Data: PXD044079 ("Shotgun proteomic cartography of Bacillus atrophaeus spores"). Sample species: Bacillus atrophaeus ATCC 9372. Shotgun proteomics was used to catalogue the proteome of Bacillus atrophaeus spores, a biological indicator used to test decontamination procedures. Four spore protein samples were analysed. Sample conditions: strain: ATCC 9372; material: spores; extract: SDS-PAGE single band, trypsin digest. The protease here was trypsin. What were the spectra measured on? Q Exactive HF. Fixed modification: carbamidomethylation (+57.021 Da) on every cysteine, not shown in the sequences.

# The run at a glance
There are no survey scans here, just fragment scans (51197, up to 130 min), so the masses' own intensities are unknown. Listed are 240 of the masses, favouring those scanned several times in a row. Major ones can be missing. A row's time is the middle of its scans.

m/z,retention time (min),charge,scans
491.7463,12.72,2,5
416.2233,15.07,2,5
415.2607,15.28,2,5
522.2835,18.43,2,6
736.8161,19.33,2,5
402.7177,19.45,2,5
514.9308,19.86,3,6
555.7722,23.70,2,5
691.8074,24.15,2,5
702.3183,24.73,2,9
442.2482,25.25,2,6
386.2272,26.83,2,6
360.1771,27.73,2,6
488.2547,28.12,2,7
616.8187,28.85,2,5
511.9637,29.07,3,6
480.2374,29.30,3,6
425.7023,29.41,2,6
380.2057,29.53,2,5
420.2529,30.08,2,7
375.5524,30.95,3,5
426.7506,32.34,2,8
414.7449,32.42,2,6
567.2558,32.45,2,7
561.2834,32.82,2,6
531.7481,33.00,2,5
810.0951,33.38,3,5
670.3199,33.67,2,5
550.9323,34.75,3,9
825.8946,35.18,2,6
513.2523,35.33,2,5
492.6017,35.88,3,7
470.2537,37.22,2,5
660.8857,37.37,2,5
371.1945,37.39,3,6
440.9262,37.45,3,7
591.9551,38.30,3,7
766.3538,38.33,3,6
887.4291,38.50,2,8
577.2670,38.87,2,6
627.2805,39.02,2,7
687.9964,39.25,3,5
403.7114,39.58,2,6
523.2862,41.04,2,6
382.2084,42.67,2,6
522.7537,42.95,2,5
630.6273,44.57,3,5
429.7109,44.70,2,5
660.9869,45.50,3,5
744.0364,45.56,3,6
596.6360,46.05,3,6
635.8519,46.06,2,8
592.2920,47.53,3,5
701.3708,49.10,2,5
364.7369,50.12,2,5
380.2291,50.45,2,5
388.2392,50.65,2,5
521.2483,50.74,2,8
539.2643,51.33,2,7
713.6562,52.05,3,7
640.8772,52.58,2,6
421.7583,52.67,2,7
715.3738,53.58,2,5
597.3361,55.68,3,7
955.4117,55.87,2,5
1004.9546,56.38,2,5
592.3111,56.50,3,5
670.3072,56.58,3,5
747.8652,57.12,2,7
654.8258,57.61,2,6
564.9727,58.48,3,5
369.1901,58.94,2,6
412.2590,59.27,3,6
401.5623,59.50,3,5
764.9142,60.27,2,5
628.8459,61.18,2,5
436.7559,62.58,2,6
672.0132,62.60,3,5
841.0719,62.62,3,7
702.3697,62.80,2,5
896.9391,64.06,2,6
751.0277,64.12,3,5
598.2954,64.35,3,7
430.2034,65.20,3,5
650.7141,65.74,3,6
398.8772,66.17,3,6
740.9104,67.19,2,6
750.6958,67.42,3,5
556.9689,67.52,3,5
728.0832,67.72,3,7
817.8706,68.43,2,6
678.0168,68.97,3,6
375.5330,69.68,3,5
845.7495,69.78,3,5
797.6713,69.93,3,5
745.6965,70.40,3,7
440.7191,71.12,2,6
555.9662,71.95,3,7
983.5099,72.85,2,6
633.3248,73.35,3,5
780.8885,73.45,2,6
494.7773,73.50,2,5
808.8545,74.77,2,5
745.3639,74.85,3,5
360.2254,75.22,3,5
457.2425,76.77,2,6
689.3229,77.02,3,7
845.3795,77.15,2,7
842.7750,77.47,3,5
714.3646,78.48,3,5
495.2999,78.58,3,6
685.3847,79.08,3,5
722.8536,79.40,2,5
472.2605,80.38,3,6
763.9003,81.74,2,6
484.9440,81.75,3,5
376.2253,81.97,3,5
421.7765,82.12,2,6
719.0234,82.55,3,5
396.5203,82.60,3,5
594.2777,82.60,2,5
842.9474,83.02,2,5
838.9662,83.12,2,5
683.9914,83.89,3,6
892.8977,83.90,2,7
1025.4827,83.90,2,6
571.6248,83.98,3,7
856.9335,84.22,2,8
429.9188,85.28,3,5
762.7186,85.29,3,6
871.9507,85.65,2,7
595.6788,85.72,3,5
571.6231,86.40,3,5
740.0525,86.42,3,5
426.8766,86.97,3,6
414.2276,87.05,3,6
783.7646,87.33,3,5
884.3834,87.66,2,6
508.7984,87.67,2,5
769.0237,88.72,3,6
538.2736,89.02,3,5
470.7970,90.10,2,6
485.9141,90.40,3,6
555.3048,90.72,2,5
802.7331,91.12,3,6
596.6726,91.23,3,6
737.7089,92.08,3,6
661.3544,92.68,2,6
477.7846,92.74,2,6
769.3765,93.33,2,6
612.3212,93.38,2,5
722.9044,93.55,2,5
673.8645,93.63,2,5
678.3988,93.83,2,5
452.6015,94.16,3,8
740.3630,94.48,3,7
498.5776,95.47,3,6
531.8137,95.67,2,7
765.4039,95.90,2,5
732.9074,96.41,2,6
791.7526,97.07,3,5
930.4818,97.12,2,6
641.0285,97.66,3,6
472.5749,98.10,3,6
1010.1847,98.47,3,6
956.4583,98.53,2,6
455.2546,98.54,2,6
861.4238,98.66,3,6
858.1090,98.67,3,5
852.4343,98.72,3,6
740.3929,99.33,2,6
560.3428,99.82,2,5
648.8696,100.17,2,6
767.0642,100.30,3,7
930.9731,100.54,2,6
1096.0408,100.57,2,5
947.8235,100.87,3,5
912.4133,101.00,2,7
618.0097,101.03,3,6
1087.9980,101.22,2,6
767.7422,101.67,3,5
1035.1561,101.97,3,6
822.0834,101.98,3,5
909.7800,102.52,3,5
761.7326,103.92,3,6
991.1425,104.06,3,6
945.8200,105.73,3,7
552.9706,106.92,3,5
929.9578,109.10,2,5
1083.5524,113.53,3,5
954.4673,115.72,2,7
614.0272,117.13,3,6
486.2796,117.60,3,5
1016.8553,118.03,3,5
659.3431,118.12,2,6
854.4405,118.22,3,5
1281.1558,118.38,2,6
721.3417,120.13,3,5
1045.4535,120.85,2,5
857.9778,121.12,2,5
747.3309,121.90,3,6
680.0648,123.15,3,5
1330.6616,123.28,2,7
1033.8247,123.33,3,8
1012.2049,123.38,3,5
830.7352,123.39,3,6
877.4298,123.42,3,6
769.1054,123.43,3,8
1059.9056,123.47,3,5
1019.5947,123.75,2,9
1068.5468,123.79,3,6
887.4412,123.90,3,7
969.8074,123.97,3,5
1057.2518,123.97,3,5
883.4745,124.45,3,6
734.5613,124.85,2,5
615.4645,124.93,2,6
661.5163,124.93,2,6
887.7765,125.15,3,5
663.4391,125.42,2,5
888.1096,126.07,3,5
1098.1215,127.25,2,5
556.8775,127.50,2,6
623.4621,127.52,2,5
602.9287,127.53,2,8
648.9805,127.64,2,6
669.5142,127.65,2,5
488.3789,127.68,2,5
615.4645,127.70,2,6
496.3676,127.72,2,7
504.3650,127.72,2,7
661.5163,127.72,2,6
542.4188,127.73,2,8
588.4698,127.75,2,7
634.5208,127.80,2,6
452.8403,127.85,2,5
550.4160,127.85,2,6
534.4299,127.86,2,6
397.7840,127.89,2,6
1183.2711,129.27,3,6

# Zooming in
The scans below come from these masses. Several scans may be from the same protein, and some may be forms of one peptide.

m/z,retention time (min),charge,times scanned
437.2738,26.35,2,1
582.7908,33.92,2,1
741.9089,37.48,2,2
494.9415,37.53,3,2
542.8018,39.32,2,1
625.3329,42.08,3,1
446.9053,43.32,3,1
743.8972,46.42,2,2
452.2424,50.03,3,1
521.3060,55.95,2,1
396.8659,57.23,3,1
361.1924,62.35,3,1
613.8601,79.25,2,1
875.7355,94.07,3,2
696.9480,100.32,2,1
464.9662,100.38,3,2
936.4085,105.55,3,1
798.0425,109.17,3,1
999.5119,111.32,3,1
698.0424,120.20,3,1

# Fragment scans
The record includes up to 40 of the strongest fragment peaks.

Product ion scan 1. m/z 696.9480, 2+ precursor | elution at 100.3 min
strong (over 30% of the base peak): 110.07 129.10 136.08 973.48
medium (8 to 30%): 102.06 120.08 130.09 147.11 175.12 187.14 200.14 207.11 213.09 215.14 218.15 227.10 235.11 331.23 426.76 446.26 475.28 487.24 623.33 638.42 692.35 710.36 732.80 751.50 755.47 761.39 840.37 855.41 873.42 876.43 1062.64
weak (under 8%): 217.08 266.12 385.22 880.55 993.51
Call: KGITLELPPIIAK (prob. 99%)
Source protein: UPF0354 protein BATR1942_12720 (BATR1942_12720, A0ABN3ZEP5)
Fragment ions:
147.11: y1
218.15: y2
331.23: y3
638.42: y6
751.50: y7
880.55: y8
755.47: b7
426.76: b8++
475.28: b9++
1062.64: b10
129.10: y1-H2O
130.09: y1-NH3
200.14: y2-H2O
102.06: imm. E
Looks chimeric with: HQLMLSYLEPDSVEGIEK, charge 3, m/z 696.68; its peaks: b2 266.12, y4 446.26, b5 623.33, b6 710.36, y8 876.43, y9 973.48

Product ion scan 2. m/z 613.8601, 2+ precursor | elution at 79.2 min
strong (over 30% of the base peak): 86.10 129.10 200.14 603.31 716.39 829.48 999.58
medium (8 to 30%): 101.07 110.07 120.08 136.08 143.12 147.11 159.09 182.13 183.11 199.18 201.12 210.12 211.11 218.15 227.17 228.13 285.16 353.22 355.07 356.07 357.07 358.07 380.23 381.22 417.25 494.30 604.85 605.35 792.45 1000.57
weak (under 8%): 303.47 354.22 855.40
Call: QVGLLLADAQAK (prob. 99%)
Source protein: Signal transduction histidine-protein kinase/phosphatase DegS (BATR1942_15645, A0ABM5M1Q8)
Fragment ions:
147.11: y1
218.15: y2
417.25: y4
603.31: y6
716.39: y7
829.48: y8
999.58: y10
228.13: b2
285.16: b3
129.10: y1-H2O
201.12: y2-NH3
210.12: b2-H2O
211.11: b2-NH3
380.23: b4-H2O
381.22: b4-NH3
494.30: b5-NH3
101.07: a1
200.14: a2
604.85: parent-H2O++
605.35: parent-NH3++
199.18: internal LL-CO
227.17: internal LL
86.10: imm. L/I

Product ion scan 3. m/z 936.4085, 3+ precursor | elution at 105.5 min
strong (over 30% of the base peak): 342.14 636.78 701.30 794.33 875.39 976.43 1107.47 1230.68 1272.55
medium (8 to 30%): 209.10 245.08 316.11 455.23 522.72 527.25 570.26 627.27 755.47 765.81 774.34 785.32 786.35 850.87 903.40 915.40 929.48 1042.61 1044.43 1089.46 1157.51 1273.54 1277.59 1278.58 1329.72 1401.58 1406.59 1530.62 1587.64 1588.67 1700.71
Call: AHERYEEELDEEGIMTTFGDLHAD (prob. 99%)
Source protein: Zinc finger DksA/TraR C4-type domain-containing protein (BATR1942_13230, A0ABN3ZFH5)
Fragment ions:
342.14: y3
455.23: y4
570.26: y5
627.27: y6
774.34: y7
875.39: y8
976.43: y9
1107.47: y10
1277.59: y12
209.10: b2
786.35: b6
915.40: b7
1044.43: b8
522.72: b8++
1157.51: b9
1272.55: b10
636.78: b10++
1401.58: b11
701.30: b11++
1530.62: b12
765.81: b12++
1587.64: b13
794.33: b13++
1700.71: b14
850.87: b14++
1089.46: y10-H2O
785.32: b13-H2O++
245.08: internal DE
316.11: internal EEG

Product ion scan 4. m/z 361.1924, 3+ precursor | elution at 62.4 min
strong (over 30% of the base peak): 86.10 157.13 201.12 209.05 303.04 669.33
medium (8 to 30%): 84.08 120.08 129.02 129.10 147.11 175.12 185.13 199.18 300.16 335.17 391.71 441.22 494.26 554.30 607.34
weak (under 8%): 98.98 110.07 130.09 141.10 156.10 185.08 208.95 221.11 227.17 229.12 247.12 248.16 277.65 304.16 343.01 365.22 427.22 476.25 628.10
Call: DIALDLHER (prob. 99%)
Source protein: Zinc finger DksA/TraR C4-type domain-containing protein (BATR1942_13230, A0ABN3ZFH5)
Fragment ions:
175.12: y1
304.16: y2
441.22: y3
221.11: y3++
554.30: y4
277.65: y4++
669.33: y5
335.17: y5++
391.71: y6++
427.22: y7++
229.12: b2
300.16: b3
201.12: a2
157.13: internal IA-CO
185.13: internal IA
86.10: imm. L/I
110.07: imm. H

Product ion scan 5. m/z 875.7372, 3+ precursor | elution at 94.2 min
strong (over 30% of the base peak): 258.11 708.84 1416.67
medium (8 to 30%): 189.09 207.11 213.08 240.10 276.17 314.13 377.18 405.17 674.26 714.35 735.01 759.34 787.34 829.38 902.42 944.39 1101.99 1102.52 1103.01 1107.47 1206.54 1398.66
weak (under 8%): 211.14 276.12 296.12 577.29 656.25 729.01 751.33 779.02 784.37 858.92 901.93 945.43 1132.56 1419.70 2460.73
Call: STSFPDTSSEGIPLVYDDHTAETR (prob. 99%)
Source protein: UPF0354 protein BATR1942_12720 (BATR1942_12720, A0ABN3ZEP5)
Fragment ions:
276.17: y2
577.29: y5
714.35: y6
829.38: y7
944.39: y8
1107.47: y9
1206.54: y10
1416.67: y12
708.84: y12++
901.93: y16++
945.43: y17++
1101.99: y20++
189.09: b2
276.12: b3
1398.66: y12-H2O
258.11: b3-H2O
405.17: b4-H2O
211.14: internal IP
213.08: internal PD
296.12: internal PDT-H2O
314.13: internal PDT

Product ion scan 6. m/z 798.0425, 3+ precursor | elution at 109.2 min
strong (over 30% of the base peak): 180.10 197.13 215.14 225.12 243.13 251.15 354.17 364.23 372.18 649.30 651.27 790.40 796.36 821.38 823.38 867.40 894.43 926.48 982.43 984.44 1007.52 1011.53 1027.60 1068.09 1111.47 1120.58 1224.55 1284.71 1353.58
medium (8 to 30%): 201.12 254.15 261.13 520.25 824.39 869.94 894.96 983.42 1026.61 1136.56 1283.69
Call: DIEHSLQAIENGTYGICEASGK (prob. 90%)
Source protein: Zinc finger DksA/TraR C4-type domain-containing protein (BATR1942_13230, A0ABN3ZFH5)
Fragment ions:
651.27: y6
821.38: y8
984.44: y9
894.43: b8
1007.52: b9
1136.56: b10
201.12: a2

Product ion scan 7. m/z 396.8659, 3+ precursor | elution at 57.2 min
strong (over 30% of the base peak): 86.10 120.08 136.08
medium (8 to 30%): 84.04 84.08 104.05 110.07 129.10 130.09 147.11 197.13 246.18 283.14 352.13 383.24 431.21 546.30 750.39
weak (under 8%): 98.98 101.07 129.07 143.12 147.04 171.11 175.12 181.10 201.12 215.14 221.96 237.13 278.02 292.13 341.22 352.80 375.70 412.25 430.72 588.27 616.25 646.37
Call: FYQGFYHVK (prob. 99%)
Source protein: Cardiolipin synthase (BATR1942_16555, A0ABM5M1Y3)
Fragment ions:
147.11: y1
246.18: y2
383.24: y3
546.30: y4
750.39: y6
375.70: y6++
129.10: y1-H2O
130.09: y1-NH3
431.21: y7-NH3++
283.14: a2
237.13: internal HV
292.13: internal YQ
84.04: imm. Q-NH3
84.08: imm. K-NH3
101.07: imm. Q
110.07: imm. H
120.08: imm. F
136.08: imm. Y

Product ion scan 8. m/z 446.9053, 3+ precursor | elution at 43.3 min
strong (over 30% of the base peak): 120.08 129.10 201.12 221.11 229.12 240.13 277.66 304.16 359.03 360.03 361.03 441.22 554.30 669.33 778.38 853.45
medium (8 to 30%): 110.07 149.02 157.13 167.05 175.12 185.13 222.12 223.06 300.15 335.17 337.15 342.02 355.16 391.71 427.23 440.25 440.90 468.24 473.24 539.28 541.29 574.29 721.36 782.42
Compared with scan 4, the neutral mass is about 257.14 Da heavier. The peaks in common include scan 4's y3, y3++, y4, y4++, y5, y5++, y6++ and y7++.
Call: EKDIALDLHER (prob. 99%)
Source protein: Zinc finger DksA/TraR C4-type domain-containing protein (BATR1942_13230, A0ABN3ZFH5)
Fragment ions:
175.12: y1
304.16: y2
441.22: y3
221.11: y3++
554.30: y4
277.66: y4++
669.33: y5
335.17: y5++
782.42: y6
391.71: y6++
853.45: y7
427.23: y7++
541.29: y9++
240.13: b2-H2O
355.16: b3-H2O
468.24: b4-H2O
539.28: b5-H2O
440.90: parent-H2O+++
157.13: internal IA-CO
185.13: internal IA
201.12: internal DI-CO
229.12: internal DI
300.15: internal DIA
110.07: imm. H

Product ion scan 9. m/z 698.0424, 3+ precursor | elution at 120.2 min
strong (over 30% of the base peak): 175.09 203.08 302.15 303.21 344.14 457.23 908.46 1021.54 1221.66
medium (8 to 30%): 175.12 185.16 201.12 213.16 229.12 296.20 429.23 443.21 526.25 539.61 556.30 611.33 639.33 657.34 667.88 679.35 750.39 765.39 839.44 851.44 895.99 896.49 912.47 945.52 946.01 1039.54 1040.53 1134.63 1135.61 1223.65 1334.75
Call: AMVIDDIISIIGTANFDKR (prob. 99%)
Source protein: Cardiolipin synthase (BATR1942_16555, A0ABM5M1Y3)
Fragment ions:
175.12: y1
303.21: y2
679.35: y5
750.39: y6
851.44: y7
908.46: y8
1021.54: y9
1134.63: y10
1221.66: y11
611.33: y11++
1334.75: y12
667.88: y12++
839.44: y15++
895.99: y16++
945.52: y17++
203.08: b2
302.15: b3
175.09: a2
185.16: internal VI-CO
201.12: internal IS
213.16: internal VI
229.12: internal ID
344.14: internal IDD
429.23: internal DIIS
443.21: internal VIDD
457.23: internal IDDI
896.49: y16++ isotope

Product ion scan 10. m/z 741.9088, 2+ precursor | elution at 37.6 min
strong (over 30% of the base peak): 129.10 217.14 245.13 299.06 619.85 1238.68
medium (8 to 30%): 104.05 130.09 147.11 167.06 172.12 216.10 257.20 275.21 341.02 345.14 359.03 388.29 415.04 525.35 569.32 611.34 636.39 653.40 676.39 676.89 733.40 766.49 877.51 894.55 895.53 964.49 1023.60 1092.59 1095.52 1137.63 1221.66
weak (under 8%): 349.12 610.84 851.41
Call: MLTNEQLQHLKK (prob. 99%)
Source protein: Zinc finger DksA/TraR C4-type domain-containing protein (BATR1942_13230, A0ABN3ZFH5)
Fragment ions:
147.11: y1
275.21: y2
388.29: y3
525.35: y4
653.40: y5
766.49: y6
894.55: y7
1023.60: y8
1137.63: y9
569.32: y9++
1238.68: y10
619.85: y10++
676.39: y11++
245.13: b2
1095.52: b9
129.10: y1-H2O
130.09: y1-NH3
257.20: y2-H2O
636.39: y5-NH3
877.51: y7-NH3
1221.66: y10-NH3
610.84: y10-H2O++
611.34: y10-NH3++
217.14: a2
733.40: parent-NH3++
216.10: internal TN
345.14: internal TNE
104.05: imm. M
676.89: y11++ isotope

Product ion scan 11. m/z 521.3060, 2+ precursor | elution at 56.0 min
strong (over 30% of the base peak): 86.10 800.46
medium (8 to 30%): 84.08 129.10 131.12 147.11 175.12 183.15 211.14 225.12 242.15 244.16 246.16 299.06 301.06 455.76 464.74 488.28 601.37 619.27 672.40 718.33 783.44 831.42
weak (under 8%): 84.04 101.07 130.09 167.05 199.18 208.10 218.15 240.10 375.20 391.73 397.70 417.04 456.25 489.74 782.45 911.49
Call: LQQALLEAR (prob. 99%)
Source protein: Cardiolipin synthase (BATR1942_16555, A0ABM5M1Y3)
Fragment ions:
175.12: y1
246.16: y2
375.20: y3
488.28: y4
601.37: y5
672.40: y6
800.46: y7
242.15: b2
782.45: y7-H2O
783.44: y7-NH3
391.73: y7-H2O++
911.49: y8-NH3
455.76: y8-H2O++
456.25: y8-NH3++
225.12: b2-NH3
84.04: imm. E-H2O
86.10: imm. L/I
101.07: imm. Q

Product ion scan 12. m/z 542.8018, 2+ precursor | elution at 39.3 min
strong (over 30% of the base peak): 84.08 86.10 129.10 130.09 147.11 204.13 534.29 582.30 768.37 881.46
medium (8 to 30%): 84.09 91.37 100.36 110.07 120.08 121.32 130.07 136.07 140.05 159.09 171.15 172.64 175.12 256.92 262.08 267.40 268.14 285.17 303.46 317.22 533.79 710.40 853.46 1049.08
Call: QRPAEWLGK (prob. 90%)
Source protein: Cardiolipin synthase (BATR1942_16555, A0ABM5M1Y3)
Fragment ions:
147.11: y1
204.13: y2
317.22: y3
285.17: b2
582.30: b5
768.37: b6
881.46: b7
129.10: y1-H2O
130.09: y1-NH3
268.14: b2-NH3
853.46: a7
533.79: parent-H2O++
534.29: parent-NH3++
84.08: imm. K-NH3
86.10: imm. L/I
159.09: imm. W

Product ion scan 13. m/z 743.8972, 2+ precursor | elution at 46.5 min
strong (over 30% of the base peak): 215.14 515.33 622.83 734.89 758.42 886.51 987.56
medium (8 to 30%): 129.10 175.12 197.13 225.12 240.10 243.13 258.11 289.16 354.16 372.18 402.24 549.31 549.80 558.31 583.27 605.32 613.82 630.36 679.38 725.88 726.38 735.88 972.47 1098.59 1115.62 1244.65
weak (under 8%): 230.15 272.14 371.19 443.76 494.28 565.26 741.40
Call: ELEQTKQDILNR (prob. 99%)
Source protein: Zinc finger DksA/TraR C4-type domain-containing protein (BATR1942_13230, A0ABN3ZFH5)
Fragment ions:
175.12: y1
289.16: y2
402.24: y3
515.33: y4
630.36: y5
758.42: y6
886.51: y7
443.76: y7++
987.56: y8
494.28: y8++
1115.62: y9
558.31: y9++
1244.65: y10
622.83: y10++
679.38: y11++
243.13: b2
372.18: b3
972.47: b8
272.14: y2-NH3
1098.59: y9-NH3
549.31: y9-H2O++
549.80: y9-NH3++
613.82: y10-H2O++
225.12: b2-H2O
354.16: b3-H2O
583.27: b5-H2O
215.14: a2
734.89: parent-H2O++
230.15: internal TK
240.10: internal EQ-H2O
258.11: internal EQ
371.19: internal LEQ

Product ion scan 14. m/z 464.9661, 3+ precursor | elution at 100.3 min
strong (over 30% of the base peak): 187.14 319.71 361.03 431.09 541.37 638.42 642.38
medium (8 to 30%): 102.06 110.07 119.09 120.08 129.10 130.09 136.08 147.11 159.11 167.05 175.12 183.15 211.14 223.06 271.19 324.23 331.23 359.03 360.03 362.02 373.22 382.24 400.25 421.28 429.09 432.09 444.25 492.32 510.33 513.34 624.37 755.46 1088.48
The same neutral mass as scan 1, at another charge and at about the same time. Recurring here: scan 1's b7, y1, y3 and y6.
Call: KGITLELPPIIAK (prob. 99%)
Source protein: UPF0354 protein BATR1942_12720 (BATR1942_12720, A0ABN3ZEP5)
Fragment ions:
147.11: y1
331.23: y3
541.37: y5
271.19: y5++
638.42: y6
319.71: y6++
400.25: b4
513.34: b5
642.38: b6
755.46: b7
129.10: y1-H2O
130.09: y1-NH3
382.24: b4-H2O
624.37: b6-H2O
183.15: internal LP-CO
211.14: internal LP
324.23: internal PII
421.28: internal LPPI
492.32: internal PPIIA
102.06: imm. E

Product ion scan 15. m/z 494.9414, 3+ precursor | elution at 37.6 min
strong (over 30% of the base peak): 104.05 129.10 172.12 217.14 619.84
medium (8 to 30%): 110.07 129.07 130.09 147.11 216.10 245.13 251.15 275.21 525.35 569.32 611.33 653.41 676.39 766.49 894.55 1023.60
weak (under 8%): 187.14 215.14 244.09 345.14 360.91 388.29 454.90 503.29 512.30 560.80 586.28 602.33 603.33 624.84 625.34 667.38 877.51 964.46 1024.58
The same neutral mass as scan 10, in a different charge state and at about the same time. The peaks in common include that scan's y4, y5, y6, y7, y8, y9++, y10++ and y11++.
Call: MLTNEQLQHLKK (prob. 99%)
Source protein: Zinc finger DksA/TraR C4-type domain-containing protein (BATR1942_13230, A0ABN3ZFH5)
Fragment ions:
147.11: y1
275.21: y2
388.29: y3
525.35: y4
653.41: y5
766.49: y6
894.55: y7
1023.60: y8
512.30: y8++
569.32: y9++
619.84: y10++
676.39: y11++
245.13: b2
129.10: y1-H2O
130.09: y1-NH3
503.29: y8-H2O++
560.80: y9-NH3++
611.33: y10-NH3++
667.38: y11-H2O++
217.14: a2
187.14: internal LT-CO
215.14: internal LT
216.10: internal TN
244.09: internal NE
251.15: internal HL
345.14: internal TNE
104.05: imm. M
110.07: imm. H

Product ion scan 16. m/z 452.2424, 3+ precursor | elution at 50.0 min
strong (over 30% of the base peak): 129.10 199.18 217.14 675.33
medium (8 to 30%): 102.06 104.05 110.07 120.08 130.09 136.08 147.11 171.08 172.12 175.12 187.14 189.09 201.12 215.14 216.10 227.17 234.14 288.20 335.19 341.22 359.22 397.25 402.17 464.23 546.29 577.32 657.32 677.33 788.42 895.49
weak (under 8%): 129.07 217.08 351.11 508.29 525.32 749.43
Against scan 15, this peptide measures about 128.10 Da lighter. The peaks in common include that scan's y1. Moved by the same mass: scan 15's y4 to 397.25 (y3 here), y5 to 525.32 (y4 here), y8 to 895.49 (y7 here).
Call: MLTNEQLQHLK (prob. 90%)
Source protein: Zinc finger DksA/TraR C4-type domain-containing protein (BATR1942_13230, A0ABN3ZFH5)
Fragment ions:
147.11: y1
397.25: y3
525.32: y4
895.49: y7
129.10: y1-H2O
130.09: y1-NH3
508.29: y4-NH3
749.43: y6-NH3
217.14: a2
102.06: imm. E
104.05: imm. M
110.07: imm. H

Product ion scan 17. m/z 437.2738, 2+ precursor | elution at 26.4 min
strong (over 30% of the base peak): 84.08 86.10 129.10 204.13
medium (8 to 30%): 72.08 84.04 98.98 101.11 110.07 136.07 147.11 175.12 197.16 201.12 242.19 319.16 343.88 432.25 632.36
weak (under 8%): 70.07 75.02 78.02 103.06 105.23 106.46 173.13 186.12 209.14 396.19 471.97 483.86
Call: KITVIDGK (prob. 99%)
Source protein: Cardiolipin synthase (BATR1942_16555, A0ABM5M1Y3)
Fragment ions:
147.11: y1
204.13: y2
319.16: y3
432.25: y4
632.36: y6
242.19: b2
129.10: y1-H2O
186.12: y2-H2O
101.11: a1
72.08: imm. V
84.08: imm. K-NH3
86.10: imm. L/I

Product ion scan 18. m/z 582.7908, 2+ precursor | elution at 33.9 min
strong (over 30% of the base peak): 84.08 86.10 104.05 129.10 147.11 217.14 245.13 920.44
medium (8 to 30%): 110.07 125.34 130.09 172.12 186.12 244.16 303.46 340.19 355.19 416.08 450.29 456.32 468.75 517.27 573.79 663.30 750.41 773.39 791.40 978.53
Call: MLEKENWSK (prob. 99%)
Source protein: UPF0354 protein BATR1942_12720 (BATR1942_12720, A0ABN3ZEP5)
Fragment ions:
147.11: y1
663.30: y5
791.40: y6
920.44: y7
517.27: y8++
245.13: b2
129.10: y1-H2O
130.09: y1-NH3
773.39: y6-H2O
217.14: a2
573.79: parent-H2O++
84.08: imm. K-NH3
86.10: imm. L/I
104.05: imm. M

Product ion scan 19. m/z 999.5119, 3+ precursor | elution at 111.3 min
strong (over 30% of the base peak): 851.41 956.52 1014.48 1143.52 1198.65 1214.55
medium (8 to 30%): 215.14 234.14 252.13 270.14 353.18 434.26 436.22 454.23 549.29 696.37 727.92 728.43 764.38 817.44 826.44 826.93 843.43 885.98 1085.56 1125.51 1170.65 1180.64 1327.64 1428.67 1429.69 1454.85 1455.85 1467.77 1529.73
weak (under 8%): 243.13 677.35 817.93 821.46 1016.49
Call: EIPFERLEALPTATTLAEYSSQDTVSK (prob. 98%)
Source protein: Zinc finger DksA/TraR C4-type domain-containing protein (BATR1942_13230, A0ABN3ZFH5)
Fragment ions:
234.14: y2
434.26: y4
549.29: y5
677.35: y6
764.38: y7
851.41: y8
1014.48: y9
1143.52: y10
1214.55: y11
1327.64: y12
1428.67: y13
1529.73: y14
243.13: b2
1085.56: b9
1198.65: b10
1467.77: b13
1125.51: y10-H2O
1180.64: b10-H2O
826.44: b15-H2O++
826.93: b15-NH3++
215.14: a2
1170.65: a10
252.13: internal PTA-H2O
270.14: internal PTA

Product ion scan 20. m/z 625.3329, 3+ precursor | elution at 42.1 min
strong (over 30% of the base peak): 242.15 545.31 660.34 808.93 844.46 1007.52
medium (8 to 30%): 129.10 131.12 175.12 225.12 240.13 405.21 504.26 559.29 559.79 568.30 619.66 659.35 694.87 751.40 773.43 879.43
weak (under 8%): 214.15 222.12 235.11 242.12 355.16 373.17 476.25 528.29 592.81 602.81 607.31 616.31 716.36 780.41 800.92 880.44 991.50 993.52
Compared with scan 8, this peptide measures about 535.28 Da heavier. Shared peaks include that scan's y1. Shifted by that mass, divided by the ion's charge: scan 8's y5++ to 602.81 (y9++ here), y6++ to 659.35 (y10++ here), y7++ to 694.87 (y11++ here), y9++ to 808.93 (y13++ here).
Call: EKDIALDLHEREHLR (prob. 99%)
Source protein: Zinc finger DksA/TraR C4-type domain-containing protein (BATR1942_13230, A0ABN3ZFH5)
Fragment ions:
175.12: y1
602.81: y9++
659.35: y10++
694.87: y11++
808.93: y13++
373.17: b3
240.13: b2-H2O
355.16: b3-H2O
716.36: b12-H2O++
619.66: parent-NH3+++

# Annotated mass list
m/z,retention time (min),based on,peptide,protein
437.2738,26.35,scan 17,KITVIDGK,Cardiolipin synthase (A0ABM5M1Y3)
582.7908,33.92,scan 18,MLEKENWSK,UPF0354 protein BATR1942_12720 (A0ABN3ZEP5)
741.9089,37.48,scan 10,MLTNEQLQHLKK,Zinc finger DksA/TraR C4-type domain-containing protein (A0ABN3ZFH5)
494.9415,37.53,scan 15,MLTNEQLQHLKK,Zinc finger DksA/TraR C4-type domain-containing protein (A0ABN3ZFH5)
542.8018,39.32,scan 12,QRPAEWLGK,Cardiolipin synthase (A0ABM5M1Y3)
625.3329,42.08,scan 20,EKDIALDLHEREHLR,Zinc finger DksA/TraR C4-type domain-containing protein (A0ABN3ZFH5)
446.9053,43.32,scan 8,EKDIALDLHER,Zinc finger DksA/TraR C4-type domain-containing protein (A0ABN3ZFH5)
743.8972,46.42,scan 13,ELEQTKQDILNR,Zinc finger DksA/TraR C4-type domain-containing protein (A0ABN3ZFH5)
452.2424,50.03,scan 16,MLTNEQLQHLK,Zinc finger DksA/TraR C4-type domain-containing protein (A0ABN3ZFH5)
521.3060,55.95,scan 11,LQQALLEAR,Cardiolipin synthase (A0ABM5M1Y3)
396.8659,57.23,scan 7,FYQGFYHVK,Cardiolipin synthase (A0ABM5M1Y3)
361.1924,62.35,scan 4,DIALDLHER,Zinc finger DksA/TraR C4-type domain-containing protein (A0ABN3ZFH5)
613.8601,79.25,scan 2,QVGLLLADAQAK,Signal transduction histidine-protein kinase/phosphatase DegS (A0ABM5M1Q8)
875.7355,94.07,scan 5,STSFPDTSSEGIPLVYDDHTAETR,UPF0354 protein BATR1942_12720 (A0ABN3ZEP5)
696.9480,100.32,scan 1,KGITLELPPIIAK,UPF0354 protein BATR1942_12720 (A0ABN3ZEP5)
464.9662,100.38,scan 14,KGITLELPPIIAK,UPF0354 protein BATR1942_12720 (A0ABN3ZEP5)
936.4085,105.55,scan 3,AHERYEEELDEEGIMTTFGDLHAD,Zinc finger DksA/TraR C4-type domain-containing protein (A0ABN3ZFH5)
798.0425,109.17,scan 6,DIEHSLQAIENGTYGICEASGK,Zinc finger DksA/TraR C4-type domain-containing protein (A0ABN3ZFH5)
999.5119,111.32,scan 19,EIPFERLEALPTATTLAEYSSQDTVSK,Zinc finger DksA/TraR C4-type domain-containing protein (A0ABN3ZFH5)
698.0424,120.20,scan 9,AMVIDDIISIIGTANFDKR,Cardiolipin synthase (A0ABM5M1Y3)

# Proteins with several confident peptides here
- Scans 1, 5, 14 and 18: 3 peptides of UPF0354 protein BATR1942_12720 (BATR1942_12720, A0ABN3ZEP5). These scans cover residues 41-53, 96-119 and 137-145 of its 269 residues.
- Scans 3, 4, 6, 8, 10, 13, 15, 16, 19 and 20: 9 peptides of Zinc finger DksA/TraR C4-type domain-containing protein (BATR1942_13230, A0ABN3ZFH5). These scans cover residues 1-24, 63-126 and 216-239 of its 239 residues.
- Scans 7, 9, 11, 12 and 17: 5 peptides of Cardiolipin synthase (BATR1942_16555, A0ABM5M1Y3). These scans cover residues 148-155, 263-271, 311-338 and 385-393 of its 399 residues.